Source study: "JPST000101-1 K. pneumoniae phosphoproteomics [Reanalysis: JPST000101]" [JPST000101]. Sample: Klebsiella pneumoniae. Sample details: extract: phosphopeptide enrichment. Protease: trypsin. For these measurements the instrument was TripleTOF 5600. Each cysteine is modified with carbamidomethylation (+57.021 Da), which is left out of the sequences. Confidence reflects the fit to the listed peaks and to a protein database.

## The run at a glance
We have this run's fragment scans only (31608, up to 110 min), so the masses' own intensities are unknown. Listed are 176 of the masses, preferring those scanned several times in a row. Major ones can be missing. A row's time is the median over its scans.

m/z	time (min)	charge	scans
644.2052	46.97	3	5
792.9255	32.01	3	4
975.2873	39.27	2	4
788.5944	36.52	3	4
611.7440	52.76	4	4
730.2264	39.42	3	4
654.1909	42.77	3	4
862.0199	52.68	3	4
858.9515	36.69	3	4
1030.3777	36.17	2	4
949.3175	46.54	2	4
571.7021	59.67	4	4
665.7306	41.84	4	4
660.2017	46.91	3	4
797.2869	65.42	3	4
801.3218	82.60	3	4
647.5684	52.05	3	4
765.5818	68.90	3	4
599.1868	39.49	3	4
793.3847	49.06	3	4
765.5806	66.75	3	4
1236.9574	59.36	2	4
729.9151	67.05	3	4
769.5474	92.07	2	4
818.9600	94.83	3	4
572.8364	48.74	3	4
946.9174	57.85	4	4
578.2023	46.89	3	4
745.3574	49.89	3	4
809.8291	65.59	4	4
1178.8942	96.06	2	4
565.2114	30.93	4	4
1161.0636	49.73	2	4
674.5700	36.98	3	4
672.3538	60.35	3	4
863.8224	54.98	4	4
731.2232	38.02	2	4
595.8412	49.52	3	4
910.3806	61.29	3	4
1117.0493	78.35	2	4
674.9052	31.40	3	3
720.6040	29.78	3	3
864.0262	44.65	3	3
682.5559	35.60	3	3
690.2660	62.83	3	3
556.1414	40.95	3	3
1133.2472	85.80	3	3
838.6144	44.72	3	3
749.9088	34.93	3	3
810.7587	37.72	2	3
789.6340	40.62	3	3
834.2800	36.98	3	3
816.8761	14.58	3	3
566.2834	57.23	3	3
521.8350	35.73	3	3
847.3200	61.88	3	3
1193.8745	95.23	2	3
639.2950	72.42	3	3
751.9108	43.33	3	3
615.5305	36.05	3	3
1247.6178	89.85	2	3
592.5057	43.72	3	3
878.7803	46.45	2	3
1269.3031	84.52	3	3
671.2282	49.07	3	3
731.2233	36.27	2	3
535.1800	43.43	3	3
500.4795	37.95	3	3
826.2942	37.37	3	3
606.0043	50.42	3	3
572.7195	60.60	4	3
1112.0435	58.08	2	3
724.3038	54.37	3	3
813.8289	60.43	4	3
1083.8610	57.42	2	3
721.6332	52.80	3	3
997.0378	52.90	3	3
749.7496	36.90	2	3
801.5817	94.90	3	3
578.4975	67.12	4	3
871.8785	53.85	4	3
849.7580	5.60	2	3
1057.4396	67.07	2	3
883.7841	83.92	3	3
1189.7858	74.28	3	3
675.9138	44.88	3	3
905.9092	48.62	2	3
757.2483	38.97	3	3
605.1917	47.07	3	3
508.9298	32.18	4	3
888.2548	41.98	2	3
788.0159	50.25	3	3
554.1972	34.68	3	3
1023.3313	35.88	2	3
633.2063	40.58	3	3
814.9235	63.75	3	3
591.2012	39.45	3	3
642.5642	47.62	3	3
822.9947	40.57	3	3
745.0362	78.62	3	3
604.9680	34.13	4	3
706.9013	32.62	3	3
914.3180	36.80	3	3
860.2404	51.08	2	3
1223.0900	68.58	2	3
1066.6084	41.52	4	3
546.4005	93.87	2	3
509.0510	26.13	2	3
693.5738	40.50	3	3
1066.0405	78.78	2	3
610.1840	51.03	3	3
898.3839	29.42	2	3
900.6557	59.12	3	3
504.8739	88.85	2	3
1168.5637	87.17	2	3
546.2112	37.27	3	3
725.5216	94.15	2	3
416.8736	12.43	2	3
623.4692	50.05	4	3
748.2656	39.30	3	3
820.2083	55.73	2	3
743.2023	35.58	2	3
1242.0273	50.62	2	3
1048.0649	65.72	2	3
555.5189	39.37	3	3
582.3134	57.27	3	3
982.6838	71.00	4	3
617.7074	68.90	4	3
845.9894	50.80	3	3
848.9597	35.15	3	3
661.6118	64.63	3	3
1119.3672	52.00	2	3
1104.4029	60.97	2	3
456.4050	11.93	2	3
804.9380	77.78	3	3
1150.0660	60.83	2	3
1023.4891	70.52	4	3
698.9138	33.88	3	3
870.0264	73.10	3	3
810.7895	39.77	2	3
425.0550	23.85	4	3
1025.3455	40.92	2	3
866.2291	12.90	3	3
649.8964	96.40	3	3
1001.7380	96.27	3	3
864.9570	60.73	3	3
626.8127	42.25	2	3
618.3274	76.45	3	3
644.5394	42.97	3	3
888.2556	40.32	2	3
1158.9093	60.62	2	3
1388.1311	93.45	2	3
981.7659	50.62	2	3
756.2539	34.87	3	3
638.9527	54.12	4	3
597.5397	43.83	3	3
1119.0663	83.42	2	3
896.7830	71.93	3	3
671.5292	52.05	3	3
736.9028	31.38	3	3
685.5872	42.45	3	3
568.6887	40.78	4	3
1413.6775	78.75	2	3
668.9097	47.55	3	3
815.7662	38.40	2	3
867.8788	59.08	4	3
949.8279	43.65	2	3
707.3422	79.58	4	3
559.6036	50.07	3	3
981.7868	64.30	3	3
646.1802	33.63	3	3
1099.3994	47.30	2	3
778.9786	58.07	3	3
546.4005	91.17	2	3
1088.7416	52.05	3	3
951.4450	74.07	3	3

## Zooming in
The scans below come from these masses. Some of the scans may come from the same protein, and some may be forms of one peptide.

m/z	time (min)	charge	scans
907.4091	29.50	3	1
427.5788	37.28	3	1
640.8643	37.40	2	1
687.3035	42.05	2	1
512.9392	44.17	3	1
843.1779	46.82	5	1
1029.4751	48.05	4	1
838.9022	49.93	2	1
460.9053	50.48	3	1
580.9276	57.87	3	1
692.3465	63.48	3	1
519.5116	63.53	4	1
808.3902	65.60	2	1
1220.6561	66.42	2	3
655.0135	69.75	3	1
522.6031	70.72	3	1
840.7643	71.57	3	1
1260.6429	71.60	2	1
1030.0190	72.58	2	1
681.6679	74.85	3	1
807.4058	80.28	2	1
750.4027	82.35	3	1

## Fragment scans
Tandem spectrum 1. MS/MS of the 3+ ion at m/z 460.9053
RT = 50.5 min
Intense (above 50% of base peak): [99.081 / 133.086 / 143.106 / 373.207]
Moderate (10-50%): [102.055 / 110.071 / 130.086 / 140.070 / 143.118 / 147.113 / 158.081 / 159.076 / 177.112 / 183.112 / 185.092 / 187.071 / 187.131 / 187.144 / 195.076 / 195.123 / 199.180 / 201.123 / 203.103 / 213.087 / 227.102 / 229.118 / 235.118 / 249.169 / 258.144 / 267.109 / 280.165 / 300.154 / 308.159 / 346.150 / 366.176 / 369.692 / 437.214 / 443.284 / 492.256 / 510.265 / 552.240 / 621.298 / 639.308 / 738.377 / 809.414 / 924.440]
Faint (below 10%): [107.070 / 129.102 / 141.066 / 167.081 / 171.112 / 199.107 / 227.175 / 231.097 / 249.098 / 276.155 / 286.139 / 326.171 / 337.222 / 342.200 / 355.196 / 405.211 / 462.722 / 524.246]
Labelled peaks:
ion	m/z
a1	102.055
imm H	110.071
y1-H2O	129.102
y1-NH3	130.086
y1	147.113
a2	203.103
b2-H2O	213.087
b2	231.097
y2-H2O	258.144
y2	276.155
int(DAV)	286.139
int(LDA)	300.154
b3-H2O	326.171
int(LLD)	342.200
y3-H2O	355.196
int(VEH)	366.176
y6 2+	369.692
y3	373.207
y7 2+	405.211
int(AVEH)	437.214
y8 2+	462.722
y4-H2O	492.256
y4	510.265
y5-H2O	621.298
y5	639.308
y6	738.377
y7	809.414
y8	924.440
Proposed peptides:
- ETLLDAVEHPEK (99%)

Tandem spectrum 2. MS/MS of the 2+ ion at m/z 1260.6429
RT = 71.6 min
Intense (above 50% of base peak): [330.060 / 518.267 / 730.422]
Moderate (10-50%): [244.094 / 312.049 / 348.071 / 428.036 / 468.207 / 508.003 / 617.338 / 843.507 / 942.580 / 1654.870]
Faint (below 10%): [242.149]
Labelled peaks:
ion	m/z
int(LQ)	242.149
int(QD)	244.094
y5	518.267
y6	617.338
y7	730.422
y8	843.507
y9	942.580
y16-H3PO4	1654.870
Proposed peptides:
- VALQDAGLSVS[Phospho]DINDVILVGGQTR (50%)
- VALQDAGLS[Phospho]VSDINDVILVGGQTR (40%)
The site of the modification is ambiguous.

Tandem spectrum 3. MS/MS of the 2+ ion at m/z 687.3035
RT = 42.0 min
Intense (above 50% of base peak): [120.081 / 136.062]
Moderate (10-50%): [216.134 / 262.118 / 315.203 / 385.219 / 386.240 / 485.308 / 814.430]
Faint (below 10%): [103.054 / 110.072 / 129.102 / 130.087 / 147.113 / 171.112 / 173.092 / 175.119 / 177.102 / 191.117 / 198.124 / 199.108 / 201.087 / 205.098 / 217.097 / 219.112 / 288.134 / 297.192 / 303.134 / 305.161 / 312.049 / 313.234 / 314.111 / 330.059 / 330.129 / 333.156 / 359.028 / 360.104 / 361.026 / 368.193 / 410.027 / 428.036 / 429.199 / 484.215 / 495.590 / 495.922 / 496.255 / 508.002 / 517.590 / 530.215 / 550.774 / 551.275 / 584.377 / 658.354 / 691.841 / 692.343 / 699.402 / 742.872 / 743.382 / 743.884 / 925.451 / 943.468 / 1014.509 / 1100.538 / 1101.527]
Labelled peaks:
ion	m/z
imm F	120.081
y1-H2O	129.102
y1-NH3	130.087
y1	147.113
int(VA)	171.112
int(AE-CO)	173.092
int(GF-CO)	177.102
int(FA-CO)	191.117
int(AE)	201.087
int(GF)	205.098
y2-H3PO4	216.134
int(FA)	219.112
b3	262.118
a4	305.161
y2	314.111
y3-H3PO4	315.203
int(DDV)	330.129
b4	333.156
int(EDD)	360.104
y4-H3PO4	386.240
int(DDVV)	429.199
y4	484.215
y5-H3PO4	485.308
y6-H3PO4	584.377
y7-H3PO4	699.402
y8-H3PO4	814.430
y9-H3PO4	943.468
y10-H3PO4	1014.509
Proposed peptides:
- GGFAEDDVVAVS[Phospho]K (99%)

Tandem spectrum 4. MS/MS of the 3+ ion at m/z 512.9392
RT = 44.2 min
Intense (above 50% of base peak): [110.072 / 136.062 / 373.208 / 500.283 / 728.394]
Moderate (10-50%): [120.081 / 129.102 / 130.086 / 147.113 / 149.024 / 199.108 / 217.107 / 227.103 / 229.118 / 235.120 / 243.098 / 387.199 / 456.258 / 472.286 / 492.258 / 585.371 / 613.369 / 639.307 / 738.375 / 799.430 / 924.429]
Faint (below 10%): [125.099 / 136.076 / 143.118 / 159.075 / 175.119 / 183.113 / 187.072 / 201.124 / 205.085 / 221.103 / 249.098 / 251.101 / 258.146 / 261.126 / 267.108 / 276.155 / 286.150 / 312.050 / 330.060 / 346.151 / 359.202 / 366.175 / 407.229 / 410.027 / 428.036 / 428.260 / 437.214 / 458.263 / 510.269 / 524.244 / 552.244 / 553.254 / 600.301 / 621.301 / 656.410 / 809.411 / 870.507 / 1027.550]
Relative to scan 1, the neutral mass is about 156.10 Da heavier. Recurring here: scan 1's y1, y2, y3, y4, y5, y6, y7 and y8. Moved by the same mass: that scan's b2 to 387.199 (b3 here).
Labelled peaks:
ion	m/z
imm H	110.072
y1-H2O	129.102
y1-NH3	130.086
y1	147.113
int(DA-CO)	159.075
int(DA)	187.072
int(PE-CO)	199.108
int(LD-CO)	201.124
int(PE)	227.103
int(LD)	229.118
int(HP)	235.120
int(EH-H2O)	249.098
y2-H2O	258.146
int(EH)	267.108
y2	276.155
b2	286.150
a3	359.202
int(VEH)	366.175
y3	373.208
b3	387.199
int(AVEH)	437.214
a4	472.286
y4-H2O	492.258
b4	500.283
y4	510.269
a5	585.371
b5	613.369
y5-H2O	621.301
y5	639.307
b6	728.394
y6	738.375
b7	799.430
y7	809.411
y8	924.429
b9	1027.550
Proposed peptides:
- RETLLDAVEHPEK (99%)

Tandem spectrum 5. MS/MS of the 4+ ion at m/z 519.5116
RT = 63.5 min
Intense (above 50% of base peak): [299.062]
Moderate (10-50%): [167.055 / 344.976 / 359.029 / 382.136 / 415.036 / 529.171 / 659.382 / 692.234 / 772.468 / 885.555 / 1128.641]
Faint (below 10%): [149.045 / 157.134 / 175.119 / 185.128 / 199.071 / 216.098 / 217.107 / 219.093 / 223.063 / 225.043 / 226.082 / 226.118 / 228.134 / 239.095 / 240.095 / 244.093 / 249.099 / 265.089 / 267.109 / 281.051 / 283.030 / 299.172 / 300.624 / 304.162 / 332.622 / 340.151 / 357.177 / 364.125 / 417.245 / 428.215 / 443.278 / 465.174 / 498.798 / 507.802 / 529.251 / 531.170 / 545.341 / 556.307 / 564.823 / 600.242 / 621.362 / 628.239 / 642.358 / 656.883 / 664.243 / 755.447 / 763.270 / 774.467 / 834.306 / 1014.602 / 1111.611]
Labelled peaks:
ion	m/z
int(AI-CO)	157.134
y1	175.119
int(AI)	185.128
int(NE-CO)	216.098
int(NE-H2O)	226.082
int(IN)	228.134
int(NE)	244.093
b2-H2O	249.099
b4 2+	265.089
b2	267.109
int(AIN)	299.172
y2	304.162
int(INE)	357.177
b3-H2O	364.125
b3	382.136
y3	417.245
int(AINE)	428.215
y7 2+	443.278
b4-CH4SO	465.174
y8-H2O 2+	498.798
y8 2+	507.802
b4	529.171
y4	545.341
y9-NH3 2+	556.307
y9 2+	564.823
y10 2+	621.362
b5-CH4SO	628.239
y5-NH3	642.358
y11 2+	656.883
y5	659.382
a5	664.243
b5	692.234
y6-NH3	755.447
b6	763.270
y6	772.468
b7	834.306
y7	885.555
y8	1014.602
y9-NH3	1111.611
y9	1128.641
Proposed peptides:
- HEDM[Oxidation]YAAINELINKLER (99%)

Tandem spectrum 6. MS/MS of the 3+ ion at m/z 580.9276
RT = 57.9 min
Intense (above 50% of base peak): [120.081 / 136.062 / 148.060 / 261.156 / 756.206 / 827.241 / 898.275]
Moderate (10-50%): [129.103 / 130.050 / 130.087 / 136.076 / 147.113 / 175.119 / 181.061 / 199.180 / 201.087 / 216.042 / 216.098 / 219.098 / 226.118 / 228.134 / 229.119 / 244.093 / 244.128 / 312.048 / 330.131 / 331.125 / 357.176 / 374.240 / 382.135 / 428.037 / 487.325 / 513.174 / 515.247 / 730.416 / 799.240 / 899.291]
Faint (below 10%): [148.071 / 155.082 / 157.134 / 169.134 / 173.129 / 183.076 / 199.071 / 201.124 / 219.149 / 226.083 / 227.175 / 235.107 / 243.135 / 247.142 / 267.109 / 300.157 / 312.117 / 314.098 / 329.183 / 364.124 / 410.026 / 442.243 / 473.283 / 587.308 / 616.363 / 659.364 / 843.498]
Labelled peaks:
ion	m/z
y1-H2O	129.103
y1-NH3	130.087
imm Y	136.076
y1	147.113
imm Y(ph)	216.042
y2-NH3	244.128
y2	261.156
b2	267.109
int(INE)	357.176
b3-H2O	364.124
y3	374.240
b3	382.135
y4	487.325
b4	513.174
y5	616.363
y6	730.416
b5	756.206
b6	827.241
y7	843.498
b7	898.275
Proposed peptides:
- HEDMY[Phospho]AAINELINK (99%)

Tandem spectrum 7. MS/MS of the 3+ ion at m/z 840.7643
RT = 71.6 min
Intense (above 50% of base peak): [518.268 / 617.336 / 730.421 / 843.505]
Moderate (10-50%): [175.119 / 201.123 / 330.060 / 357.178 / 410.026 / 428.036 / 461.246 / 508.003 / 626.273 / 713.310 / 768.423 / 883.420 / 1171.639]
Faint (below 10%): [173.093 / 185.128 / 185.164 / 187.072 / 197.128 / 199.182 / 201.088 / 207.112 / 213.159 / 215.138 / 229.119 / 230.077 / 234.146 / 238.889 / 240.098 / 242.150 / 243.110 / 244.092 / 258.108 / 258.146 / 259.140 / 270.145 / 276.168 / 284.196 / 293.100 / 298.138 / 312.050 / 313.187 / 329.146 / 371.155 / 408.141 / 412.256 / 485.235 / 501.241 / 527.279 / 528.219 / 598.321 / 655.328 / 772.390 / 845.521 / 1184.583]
Labelled peaks:
ion	m/z
y1	175.119
int(AL)	185.128
int(VI-CO)	185.164
int(DA)	187.072
int(LS)	201.123
int(VI)	213.159
int(DI)	229.119
int(ND)	230.077
int(LQ)	242.150
int(GGQ)	243.110
int(QD)	244.092
int(GLS)	258.146
y2-NH3	259.140
y2	276.168
b3	284.196
int(ALQ)	313.187
int(NDV)	329.146
int(LQD)	357.178
b4	412.256
y4	461.246
y5-NH3	501.241
y5	518.268
b5	527.279
b6	598.321
y6	617.336
y7	730.421
b8	768.423
y8	843.505
y11	1171.639
Proposed peptides:
- VALQDAGLSVS[Phospho]DINDVILVGGQTR (60%)
- VALQDAGLS[Phospho]VSDINDVILVGGQTR (35%)
The site of the modification is ambiguous.

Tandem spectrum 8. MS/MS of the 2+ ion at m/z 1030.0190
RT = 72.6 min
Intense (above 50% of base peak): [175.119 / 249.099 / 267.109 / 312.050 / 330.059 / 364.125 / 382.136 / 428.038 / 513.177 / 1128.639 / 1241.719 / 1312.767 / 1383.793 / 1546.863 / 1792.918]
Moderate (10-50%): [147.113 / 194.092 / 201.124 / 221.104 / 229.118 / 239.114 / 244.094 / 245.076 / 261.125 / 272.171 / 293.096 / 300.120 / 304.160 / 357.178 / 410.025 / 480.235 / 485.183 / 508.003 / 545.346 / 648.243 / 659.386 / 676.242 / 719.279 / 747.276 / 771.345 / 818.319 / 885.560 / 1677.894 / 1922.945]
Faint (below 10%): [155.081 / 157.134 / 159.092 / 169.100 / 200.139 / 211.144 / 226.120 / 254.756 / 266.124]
Compared with scan 5, this peptide measures about 15.99 Da lighter. Shared peaks include scan 5's b2, b3, y1, y2, y4, y5, y7 and y9. Moved by the same mass: that scan's b4 to 513.177, b5 to 676.242, b6 to 747.276, b7 to 818.319.
Labelled peaks:
ion	m/z
y1	175.119
a2	239.114
int(NE)	244.094
int(ED)	245.076
b2-H2O	249.099
b2	267.109
y2	304.160
int(INE)	357.178
b3-H2O	364.125
b3	382.136
a4	485.183
b4	513.177
y4	545.346
a5	648.243
y5	659.386
b5	676.242
a6	719.279
b6	747.276
b7	818.319
y7	885.560
y9	1128.639
y10	1241.719
y11	1312.767
y12	1383.793
y13	1546.863
y14	1677.894
y15	1792.918
Proposed peptides:
- HEDMYAAINELINKLER (99%)

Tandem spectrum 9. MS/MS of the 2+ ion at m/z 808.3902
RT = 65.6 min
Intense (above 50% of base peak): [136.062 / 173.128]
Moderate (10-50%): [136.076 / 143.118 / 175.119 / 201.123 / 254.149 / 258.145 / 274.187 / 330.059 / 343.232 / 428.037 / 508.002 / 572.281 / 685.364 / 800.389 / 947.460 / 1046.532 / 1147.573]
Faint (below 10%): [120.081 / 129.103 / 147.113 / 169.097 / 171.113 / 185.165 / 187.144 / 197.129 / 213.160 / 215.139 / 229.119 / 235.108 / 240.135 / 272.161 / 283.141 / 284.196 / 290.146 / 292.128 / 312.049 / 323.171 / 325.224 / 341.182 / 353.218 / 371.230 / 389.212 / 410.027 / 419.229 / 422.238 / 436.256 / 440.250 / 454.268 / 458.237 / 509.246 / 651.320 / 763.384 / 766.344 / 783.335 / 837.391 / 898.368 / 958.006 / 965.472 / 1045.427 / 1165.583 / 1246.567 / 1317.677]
Labelled peaks:
ion	m/z
imm F	120.081
int(LG-CO)	143.118
int(LG)	171.113
a2	173.128
y1	175.119
int(IT-CO)	187.144
int(IT-H2O)	197.129
b2	201.123
int(IT)	215.139
int(DL)	229.119
b3-H2O	240.135
int(GIT-H2O)	254.149
b3	258.145
int(GIT)	272.161
int(LGI)	284.196
y2	290.146
a4	343.232
b4-H2O	353.218
b4	371.230
y3	389.212
b5-H2O	454.268
y4-H3PO4	458.237
y5-H3PO4	572.281
y6-H3PO4	685.364
y6	783.335
y7-H3PO4	800.389
y7	898.368
y8-H3PO4	947.460
y8	1045.427
y9-H3PO4	1046.532
y10-H3PO4	1147.573
y12-H3PO4	1317.677
Proposed peptides:
- SLGITVFDLNS[Phospho]VDR (99%)

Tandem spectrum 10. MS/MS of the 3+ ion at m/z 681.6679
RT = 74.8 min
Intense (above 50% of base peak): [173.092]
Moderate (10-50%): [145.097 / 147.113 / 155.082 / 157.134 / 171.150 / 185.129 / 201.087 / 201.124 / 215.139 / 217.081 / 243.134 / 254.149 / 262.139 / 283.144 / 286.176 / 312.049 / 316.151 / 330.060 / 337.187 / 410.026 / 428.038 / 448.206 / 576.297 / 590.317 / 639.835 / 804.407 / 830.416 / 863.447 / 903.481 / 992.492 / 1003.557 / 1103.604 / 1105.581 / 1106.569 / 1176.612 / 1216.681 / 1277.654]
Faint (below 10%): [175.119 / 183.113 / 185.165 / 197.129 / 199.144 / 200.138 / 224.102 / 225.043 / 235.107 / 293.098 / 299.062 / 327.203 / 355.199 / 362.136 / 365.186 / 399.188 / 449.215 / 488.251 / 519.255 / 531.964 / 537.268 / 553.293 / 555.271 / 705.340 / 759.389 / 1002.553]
Labelled peaks:
ion	m/z
a2	145.097
y1	147.113
b2-H2O	155.082
b2	173.092
y2	262.139
b3	286.176
y4	448.206
y10 2+	553.293
b6-H3PO4	555.271
y5	576.297
y7-NH3	759.389
y16-H3PO4 2+	830.416
y8	863.447
y9	992.492
y10	1105.581
y11	1176.612
y12	1277.654
Proposed peptides:
- TAIES[Phospho]ALTALESSLKGEDK (98%)
Likely interfering peptide: AEFYSEVLTVVVDGKEEK (3+, m/z 681.35): b2 201.087, y5 590.317, y6 705.340, y7 804.407, y8 903.481, y9 1002.553, y11 1216.681

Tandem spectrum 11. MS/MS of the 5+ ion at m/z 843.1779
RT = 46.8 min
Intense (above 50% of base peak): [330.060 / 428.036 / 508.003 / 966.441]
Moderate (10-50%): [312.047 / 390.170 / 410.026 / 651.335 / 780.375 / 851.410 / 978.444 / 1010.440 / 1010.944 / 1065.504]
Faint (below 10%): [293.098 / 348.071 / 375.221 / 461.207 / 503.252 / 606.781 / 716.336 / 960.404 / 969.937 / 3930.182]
Labelled peaks:
ion	m/z
y3	375.221
b3	390.170
int(M[Oxidation]EIA)	461.207
b4	503.252
y5	651.335
y6	780.375
y7	851.410
y8	966.441
y9	1065.504
Proposed peptides:
- LM[Oxidation]EIAQQQHAQQQAGSADAQAS[Phospho]NAKDDDVVDAEFEEVK via the M+1 peak (30%)
- LM[Oxidation]EIAQQQHAQQQAGS[Phospho]ADAQASNAKDDDVVDAEFEEVK via the M+1 peak (25%)
The site of the modification is ambiguous.

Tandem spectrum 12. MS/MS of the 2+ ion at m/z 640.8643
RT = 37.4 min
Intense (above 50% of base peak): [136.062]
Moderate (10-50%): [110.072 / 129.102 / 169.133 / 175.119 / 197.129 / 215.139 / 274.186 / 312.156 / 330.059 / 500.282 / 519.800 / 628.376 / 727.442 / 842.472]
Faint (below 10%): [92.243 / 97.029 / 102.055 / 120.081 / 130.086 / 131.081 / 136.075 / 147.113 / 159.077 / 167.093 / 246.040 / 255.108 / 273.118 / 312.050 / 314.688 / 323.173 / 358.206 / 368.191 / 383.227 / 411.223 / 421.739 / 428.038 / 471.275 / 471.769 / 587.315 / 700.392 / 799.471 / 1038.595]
Labelled peaks:
ion	m/z
a1	102.055
y1	175.119
a2	215.139
y2	274.186
int(PVD)	312.156
y5 2+	314.688
int(PVDV)	411.223
y7 2+	421.739
y8 2+	471.275
y4	500.282
y9 2+	519.800
y5	628.376
y6	727.442
y7	842.472
y9	1038.595
Proposed peptides:
- EIPVDVKPEVR (99%)

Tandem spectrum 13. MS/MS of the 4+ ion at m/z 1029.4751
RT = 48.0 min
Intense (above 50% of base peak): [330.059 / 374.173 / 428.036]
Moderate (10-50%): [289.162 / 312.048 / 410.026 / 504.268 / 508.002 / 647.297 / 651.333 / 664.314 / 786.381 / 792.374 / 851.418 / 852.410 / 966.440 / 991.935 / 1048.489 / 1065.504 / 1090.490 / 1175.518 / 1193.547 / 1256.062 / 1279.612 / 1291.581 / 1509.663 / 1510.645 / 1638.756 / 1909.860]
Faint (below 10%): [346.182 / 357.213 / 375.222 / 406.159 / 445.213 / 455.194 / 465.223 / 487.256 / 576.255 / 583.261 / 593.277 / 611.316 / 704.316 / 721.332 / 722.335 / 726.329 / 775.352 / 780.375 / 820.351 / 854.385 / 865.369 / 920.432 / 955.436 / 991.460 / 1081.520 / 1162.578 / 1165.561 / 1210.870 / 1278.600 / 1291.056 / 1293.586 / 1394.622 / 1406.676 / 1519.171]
Labelled peaks:
ion	m/z
a3	346.182
y3-H2O	357.213
b3	374.173
y3	375.222
int(EFE)	406.159
int(MEIA)	445.213
b4	487.256
y4	504.268
y5	651.333
y6	780.375
y7	851.418
y17 2+	955.436
y8	966.440
y9-NH3	1048.489
y9	1065.504
y20 2+	1090.490
y11	1279.612
y25 2+	1291.056
y12	1394.622
b12	1406.676
y13	1509.663
y17	1909.860
Proposed peptides:
- LMEIAQQQHAQQQAGSADAQASNAKDDDVVDAEFEEVK (90%)

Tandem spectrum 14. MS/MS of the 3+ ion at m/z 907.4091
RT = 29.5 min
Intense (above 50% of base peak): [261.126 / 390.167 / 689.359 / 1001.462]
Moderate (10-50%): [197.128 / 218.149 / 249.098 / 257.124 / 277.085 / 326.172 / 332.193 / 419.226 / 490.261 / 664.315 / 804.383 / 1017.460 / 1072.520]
Labelled peaks:
ion	m/z
b2-CH4SO	197.128
y2	218.149
int(QQ)	257.124
b2	261.126
int(M[Oxidation]E)	277.085
b3-CH4SO	326.172
y3	332.193
b3	390.167
y4	419.226
y5	490.261
y7	689.359
y8	804.383
y11-H3PO4	1001.462
y12-H3PO4	1072.520
Proposed peptides:
- LM[Oxidation]EIAQQQHAQQQAGS[Phospho]ADAQASNAK (90%)

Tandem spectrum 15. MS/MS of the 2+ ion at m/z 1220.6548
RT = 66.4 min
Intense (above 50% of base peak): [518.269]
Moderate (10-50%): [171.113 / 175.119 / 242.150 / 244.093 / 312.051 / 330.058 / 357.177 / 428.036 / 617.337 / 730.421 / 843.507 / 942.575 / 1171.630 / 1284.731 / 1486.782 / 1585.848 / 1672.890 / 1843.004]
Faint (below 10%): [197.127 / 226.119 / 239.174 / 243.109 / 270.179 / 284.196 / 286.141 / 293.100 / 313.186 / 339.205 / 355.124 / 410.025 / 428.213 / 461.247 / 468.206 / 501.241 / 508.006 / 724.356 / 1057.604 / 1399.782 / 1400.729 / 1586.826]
Labelled peaks:
ion	m/z
b2	171.113
y1	175.119
int(LQ)	242.150
int(GGQ)	243.109
int(QD)	244.093
int(LVG)	270.179
b3	284.196
int(ALQ)	313.186
int(LQD)	357.177
int(ALQD)	428.213
y4	461.247
y5-NH3	501.241
y5	518.269
y6	617.337
y7	730.421
y8	843.507
y9	942.575
y10	1057.604
y11	1171.630
y12	1284.731
y14	1486.782
y15	1585.848
y16	1672.890
y18	1843.004
Proposed peptides:
- VALQDAGLSVSDINDVILVGGQTR (99%)

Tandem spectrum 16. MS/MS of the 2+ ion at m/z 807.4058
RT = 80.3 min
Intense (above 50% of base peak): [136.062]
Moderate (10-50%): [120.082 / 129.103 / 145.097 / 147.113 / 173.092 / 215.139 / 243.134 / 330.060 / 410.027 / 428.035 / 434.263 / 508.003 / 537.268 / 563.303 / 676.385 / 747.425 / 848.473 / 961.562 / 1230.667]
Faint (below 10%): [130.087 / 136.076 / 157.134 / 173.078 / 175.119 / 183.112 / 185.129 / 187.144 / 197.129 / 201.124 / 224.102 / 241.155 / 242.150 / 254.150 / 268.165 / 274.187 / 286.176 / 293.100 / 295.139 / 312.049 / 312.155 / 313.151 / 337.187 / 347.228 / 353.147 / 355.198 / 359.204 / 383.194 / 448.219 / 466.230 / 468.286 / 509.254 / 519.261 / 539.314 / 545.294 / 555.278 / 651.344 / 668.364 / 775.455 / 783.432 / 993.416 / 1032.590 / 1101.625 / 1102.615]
Compared with scan 10, the neutral mass is about 429.18 Da lighter. The peaks in common include scan 10's b2, b3 and y1. Moved by the same mass: that scan's y8 to 434.263 (y4 here), y9 to 563.303 (y5 here), y10 to 676.385 (y6 here), y11 to 747.425 (y7 here), y12 to 848.473 (y8 here).
Labelled peaks:
ion	m/z
y1-H2O	129.103
y1-NH3	130.087
a2	145.097
y1	147.113
b2	173.092
b3-H2O	268.165
b3	286.176
y3	347.228
y4	434.263
y5-H2O	545.294
b6-H3PO4	555.278
y5	563.303
b7-H3PO4	668.364
y6	676.385
y7	747.425
y8	848.473
y9	961.562
y10	1032.590
y11-H3PO4	1101.625
y12-H3PO4	1230.667
Proposed peptides:
- TAIES[Phospho]ALTALESSLK (99%)

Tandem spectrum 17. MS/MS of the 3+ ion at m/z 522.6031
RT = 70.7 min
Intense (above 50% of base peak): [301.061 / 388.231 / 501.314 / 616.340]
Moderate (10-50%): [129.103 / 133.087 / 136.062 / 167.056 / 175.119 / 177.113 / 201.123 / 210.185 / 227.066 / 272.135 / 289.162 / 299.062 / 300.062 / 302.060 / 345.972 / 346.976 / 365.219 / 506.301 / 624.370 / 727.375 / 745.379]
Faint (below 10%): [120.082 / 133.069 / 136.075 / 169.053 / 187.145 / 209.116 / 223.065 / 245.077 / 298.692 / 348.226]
Labelled peaks:
ion	m/z
y1	175.119
int(ED-H2O)	227.066
int(ED)	245.077
y2-NH3	272.135
y2	289.162
y3	388.231
y4	501.314
y5	616.340
b6-H3PO4	624.370
y6-H2O	727.375
y6	745.379
Proposed peptides:
- AKLES[Phospho]LVEDLVNR (99%)

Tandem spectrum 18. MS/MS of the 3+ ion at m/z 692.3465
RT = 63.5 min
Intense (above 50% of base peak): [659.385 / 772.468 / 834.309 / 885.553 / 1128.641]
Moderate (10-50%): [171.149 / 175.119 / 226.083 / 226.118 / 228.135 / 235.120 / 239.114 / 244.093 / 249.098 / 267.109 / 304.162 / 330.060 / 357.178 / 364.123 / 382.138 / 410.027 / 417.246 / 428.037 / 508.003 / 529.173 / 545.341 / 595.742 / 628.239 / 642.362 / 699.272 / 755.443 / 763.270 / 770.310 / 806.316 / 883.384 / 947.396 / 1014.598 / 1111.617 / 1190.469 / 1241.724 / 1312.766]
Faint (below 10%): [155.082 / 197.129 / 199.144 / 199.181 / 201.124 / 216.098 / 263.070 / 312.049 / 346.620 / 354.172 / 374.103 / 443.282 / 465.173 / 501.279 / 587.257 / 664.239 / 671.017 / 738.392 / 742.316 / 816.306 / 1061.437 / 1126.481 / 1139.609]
The same neutral mass as scan 5, in a different charge state and at about the same time. Shared peaks include scan 5's y3, y4, y5, y6, y7, y7 2+, y8 and y9.
Labelled peaks:
ion	m/z
y1	175.119
int(NE-CO)	216.098
int(NE-H2O)	226.083
int(IN)	228.135
a2	239.114
int(NE)	244.093
b2-H2O	249.098
int(DM[Oxidation])	263.070
b2	267.109
y2	304.162
b5 2+	346.620
int(INE)	357.178
b3-H2O	364.123
b3	382.138
y3	417.246
y7 2+	443.282
b4-CH4SO	465.173
b4	529.173
y4	545.341
b10 2+	595.742
b5-CH4SO	628.239
y5-NH3	642.362
y5	659.385
parent-CH4SO 3+	671.017
b6-CH4SO	699.272
y6-NH3	755.443
b6	763.270
b7-CH4SO	770.310
y6	772.468
a7	806.316
b7-H2O	816.306
b7	834.309
y7	885.553
b8	947.396
y8	1014.598
b9	1061.437
y9-NH3	1111.617
b10-CH4SO	1126.481
y9	1128.641
b10	1190.469
y10	1241.724
y11	1312.766
Proposed peptides:
- HEDM[Oxidation]YAAINELINKLER (99%)

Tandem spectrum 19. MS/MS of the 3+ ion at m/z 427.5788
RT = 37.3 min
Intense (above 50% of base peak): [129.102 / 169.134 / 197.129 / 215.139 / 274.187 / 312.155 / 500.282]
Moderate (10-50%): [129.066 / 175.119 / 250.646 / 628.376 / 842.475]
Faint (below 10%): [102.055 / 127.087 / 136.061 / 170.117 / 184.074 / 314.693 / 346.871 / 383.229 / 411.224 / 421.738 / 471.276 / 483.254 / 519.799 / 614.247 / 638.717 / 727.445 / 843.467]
The same neutral mass as scan 12, at another charge and at about the same time. The peaks in common include that scan's y4, y5, y5 2+, y6, y7, y7 2+, y8 2+ and y9 2+.
Labelled peaks:
ion	m/z
a1	102.055
int(PV-CO)	169.134
y1	175.119
int(PV)	197.129
a2	215.139
y4 2+	250.646
y2	274.187
int(PVD)	312.155
y5 2+	314.693
y9 3+	346.871
int(PVDV)	411.224
y7 2+	421.738
y8 2+	471.276
y4-NH3	483.254
y4	500.282
y9 2+	519.799
y5	628.376
y6	727.445
y7	842.475
Proposed peptides:
- EIPVDVKPEVR (99%)

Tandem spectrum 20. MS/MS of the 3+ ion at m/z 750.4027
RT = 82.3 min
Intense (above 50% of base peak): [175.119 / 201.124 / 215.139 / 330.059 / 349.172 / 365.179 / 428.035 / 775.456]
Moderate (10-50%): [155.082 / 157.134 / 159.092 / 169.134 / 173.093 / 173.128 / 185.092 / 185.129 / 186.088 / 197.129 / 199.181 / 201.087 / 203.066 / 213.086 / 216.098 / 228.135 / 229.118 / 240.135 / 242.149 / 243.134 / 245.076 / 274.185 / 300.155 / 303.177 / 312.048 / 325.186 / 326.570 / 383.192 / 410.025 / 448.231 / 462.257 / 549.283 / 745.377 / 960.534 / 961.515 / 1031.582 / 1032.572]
Labelled peaks:
ion	m/z
a2	215.139
b2	243.134
y3	349.172
b4-H2O	383.192
y4	462.257
y7	775.456
y9	960.534
y10	1031.582
Proposed peptides:
- EIASIFSDELIANALSLISDK (90%)

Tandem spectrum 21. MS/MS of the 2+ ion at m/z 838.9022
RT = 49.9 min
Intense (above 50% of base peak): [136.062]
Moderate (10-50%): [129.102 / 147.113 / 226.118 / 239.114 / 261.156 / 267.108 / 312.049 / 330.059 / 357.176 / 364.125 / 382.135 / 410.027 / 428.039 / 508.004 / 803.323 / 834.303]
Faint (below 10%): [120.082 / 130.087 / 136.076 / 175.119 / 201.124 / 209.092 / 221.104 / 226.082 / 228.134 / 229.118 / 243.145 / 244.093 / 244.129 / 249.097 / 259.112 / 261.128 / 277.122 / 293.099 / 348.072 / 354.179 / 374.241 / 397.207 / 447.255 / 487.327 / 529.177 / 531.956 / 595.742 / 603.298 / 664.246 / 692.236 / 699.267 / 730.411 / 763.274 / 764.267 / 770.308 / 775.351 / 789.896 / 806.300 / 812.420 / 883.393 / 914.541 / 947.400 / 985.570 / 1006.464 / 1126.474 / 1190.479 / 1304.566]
Against scan 5, this peptide measures about 398.23 Da lighter. Recurring here: scan 5's b2, b3, b4, b5, b6 and b7. Shifted by that mass: that scan's y4 to 147.113 (y1 here), y5 to 261.156 (y2 here), y6 to 374.241 (y3 here), y7 to 487.327 (y4 here), y9 to 730.411 (y6 here).
Labelled peaks:
ion	m/z
y1-H2O	129.102
y1-NH3	130.087
imm Y	136.076
y1	147.113
a2	239.114
y2-H2O	243.145
y2-NH3	244.129
b2-H2O	249.097
y2	261.156
b2	267.108
int(INE)	357.176
b3-H2O	364.125
y3	374.241
b3	382.135
y4	487.327
b4	529.177
b10 2+	595.742
b5	692.236
y6	730.411
b6	763.274
b7-CH4SO	770.308
b7	834.303
b8-CH4SO	883.393
y8	914.541
b8	947.400
y9	985.570
b10	1190.479
Proposed peptides:
- HEDM[Oxidation]YAAINELINK (99%)

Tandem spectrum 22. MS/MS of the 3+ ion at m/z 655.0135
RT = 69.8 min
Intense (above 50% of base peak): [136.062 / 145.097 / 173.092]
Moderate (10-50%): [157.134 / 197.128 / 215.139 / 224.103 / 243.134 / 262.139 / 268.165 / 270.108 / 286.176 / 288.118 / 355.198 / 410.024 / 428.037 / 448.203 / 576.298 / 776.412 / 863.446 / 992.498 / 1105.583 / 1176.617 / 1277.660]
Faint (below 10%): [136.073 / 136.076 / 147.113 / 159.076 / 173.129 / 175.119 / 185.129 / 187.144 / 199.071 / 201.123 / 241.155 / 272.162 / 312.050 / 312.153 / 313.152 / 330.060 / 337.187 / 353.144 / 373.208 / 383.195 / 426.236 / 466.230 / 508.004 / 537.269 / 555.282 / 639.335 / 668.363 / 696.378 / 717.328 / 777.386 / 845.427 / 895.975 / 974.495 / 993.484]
Against scan 10, this peptide measures about 79.96 Da lighter. The peaks in common include that scan's y2, y4, y5, y8, y9, y10, y11 and y12.
Labelled peaks:
ion	m/z
a2	145.097
y1	147.113
int(AI-CO)	157.134
int(SA)	159.076
b2	173.092
int(SL-CO)	173.129
int(AI)	185.129
int(LT-CO)	187.144
int(LT-H2O)	197.128
int(SL)	201.123
int(LT)	215.139
int(IE)	243.134
y2	262.139
b3-H2O	268.165
int(ESA-H2O)	270.108
int(SAL)	272.162
b3	286.176
int(ESA)	288.118
int(SALT)	373.208
y4	448.203
b6-H2O	555.282
y5	576.298
y12 2+	639.335
b7-H2O	668.363
y7	776.412
y8-H2O	845.427
y8	863.446
y17 2+	895.975
y9	992.498
y10	1105.583
y11	1176.617
y12	1277.660
Proposed peptides:
- TAIESALTALESSLKGEDK (99%)

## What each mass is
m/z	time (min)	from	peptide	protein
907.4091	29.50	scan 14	LM[Oxidation]EIAQQQHAQQQAGS[Phospho]ADAQASNAK	dnaK
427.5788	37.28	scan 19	EIPVDVKPEVR	grcA
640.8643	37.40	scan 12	EIPVDVKPEVR	grcA
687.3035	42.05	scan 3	GGFAEDDVVAVS[Phospho]K	grcA
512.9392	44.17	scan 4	RETLLDAVEHPEK	grcA
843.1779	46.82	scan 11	LM[Oxidation]EIAQQQHAQQQAGSADAQAS[Phospho]NAKDDDVVDAEFEEVK via the M+1 peak (only a guess)	dnaK, if the peptide is right
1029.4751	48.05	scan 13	LMEIAQQQHAQQQAGSADAQASNAKDDDVVDAEFEEVK	dnaK
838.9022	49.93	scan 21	HEDM[Oxidation]YAAINELINK	raiA
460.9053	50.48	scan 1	ETLLDAVEHPEK	grcA
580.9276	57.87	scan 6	HEDMY[Phospho]AAINELINK	raiA
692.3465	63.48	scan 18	HEDM[Oxidation]YAAINELINKLER	raiA
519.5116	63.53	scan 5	HEDM[Oxidation]YAAINELINKLER	raiA
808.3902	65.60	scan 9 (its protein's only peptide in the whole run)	SLGITVFDLNS[Phospho]VDR	rpiA (rests on one peptide)
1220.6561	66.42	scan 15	VALQDAGLSVSDINDVILVGGQTR	dnaK
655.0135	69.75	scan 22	TAIESALTALESSLKGEDK	dnaK
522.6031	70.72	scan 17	AKLES[Phospho]LVEDLVNR	dnaK
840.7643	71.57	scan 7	VALQDAGLSVS[Phospho]DINDVILVGGQTR (site uncertain)	dnaK
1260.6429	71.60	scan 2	VALQDAGLSVS[Phospho]DINDVILVGGQTR (site uncertain)	dnaK
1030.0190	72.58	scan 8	HEDMYAAINELINKLER	raiA
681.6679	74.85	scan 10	TAIES[Phospho]ALTALESSLKGEDK	dnaK
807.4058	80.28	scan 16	TAIES[Phospho]ALTALESSLK	dnaK
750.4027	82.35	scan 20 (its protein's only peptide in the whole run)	EIASIFSDELIANALSLISDK	PTS sugar transporter subunit IIA (A0A483P8M1) (rests on one peptide)

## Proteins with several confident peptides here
- Scans 1, 3, 4, 12 and 19: 4 peptides of Autonomous glycyl radical cofactor (grcA, A6TCJ1). These scans cover residues 36-48, 56-66 and 80-92 of its 127 residues.
- Scans 2, 7, 10, 13, 14, 15, 16, 17 and 22: 6 peptides of Chaperone protein DnaK (dnaK, A6T4F4). These scans cover residues 303-315, 322-345, 563-581 and 598-635 of its 638 residues. Scan 11 may belong here too.
- Scans 5, 6, 8, 18 and 21: 2 peptides of Ribosomal subunit interface protein (raiA, A0A0J4XN61). These scans cover residues 67-83 of its 111 residues.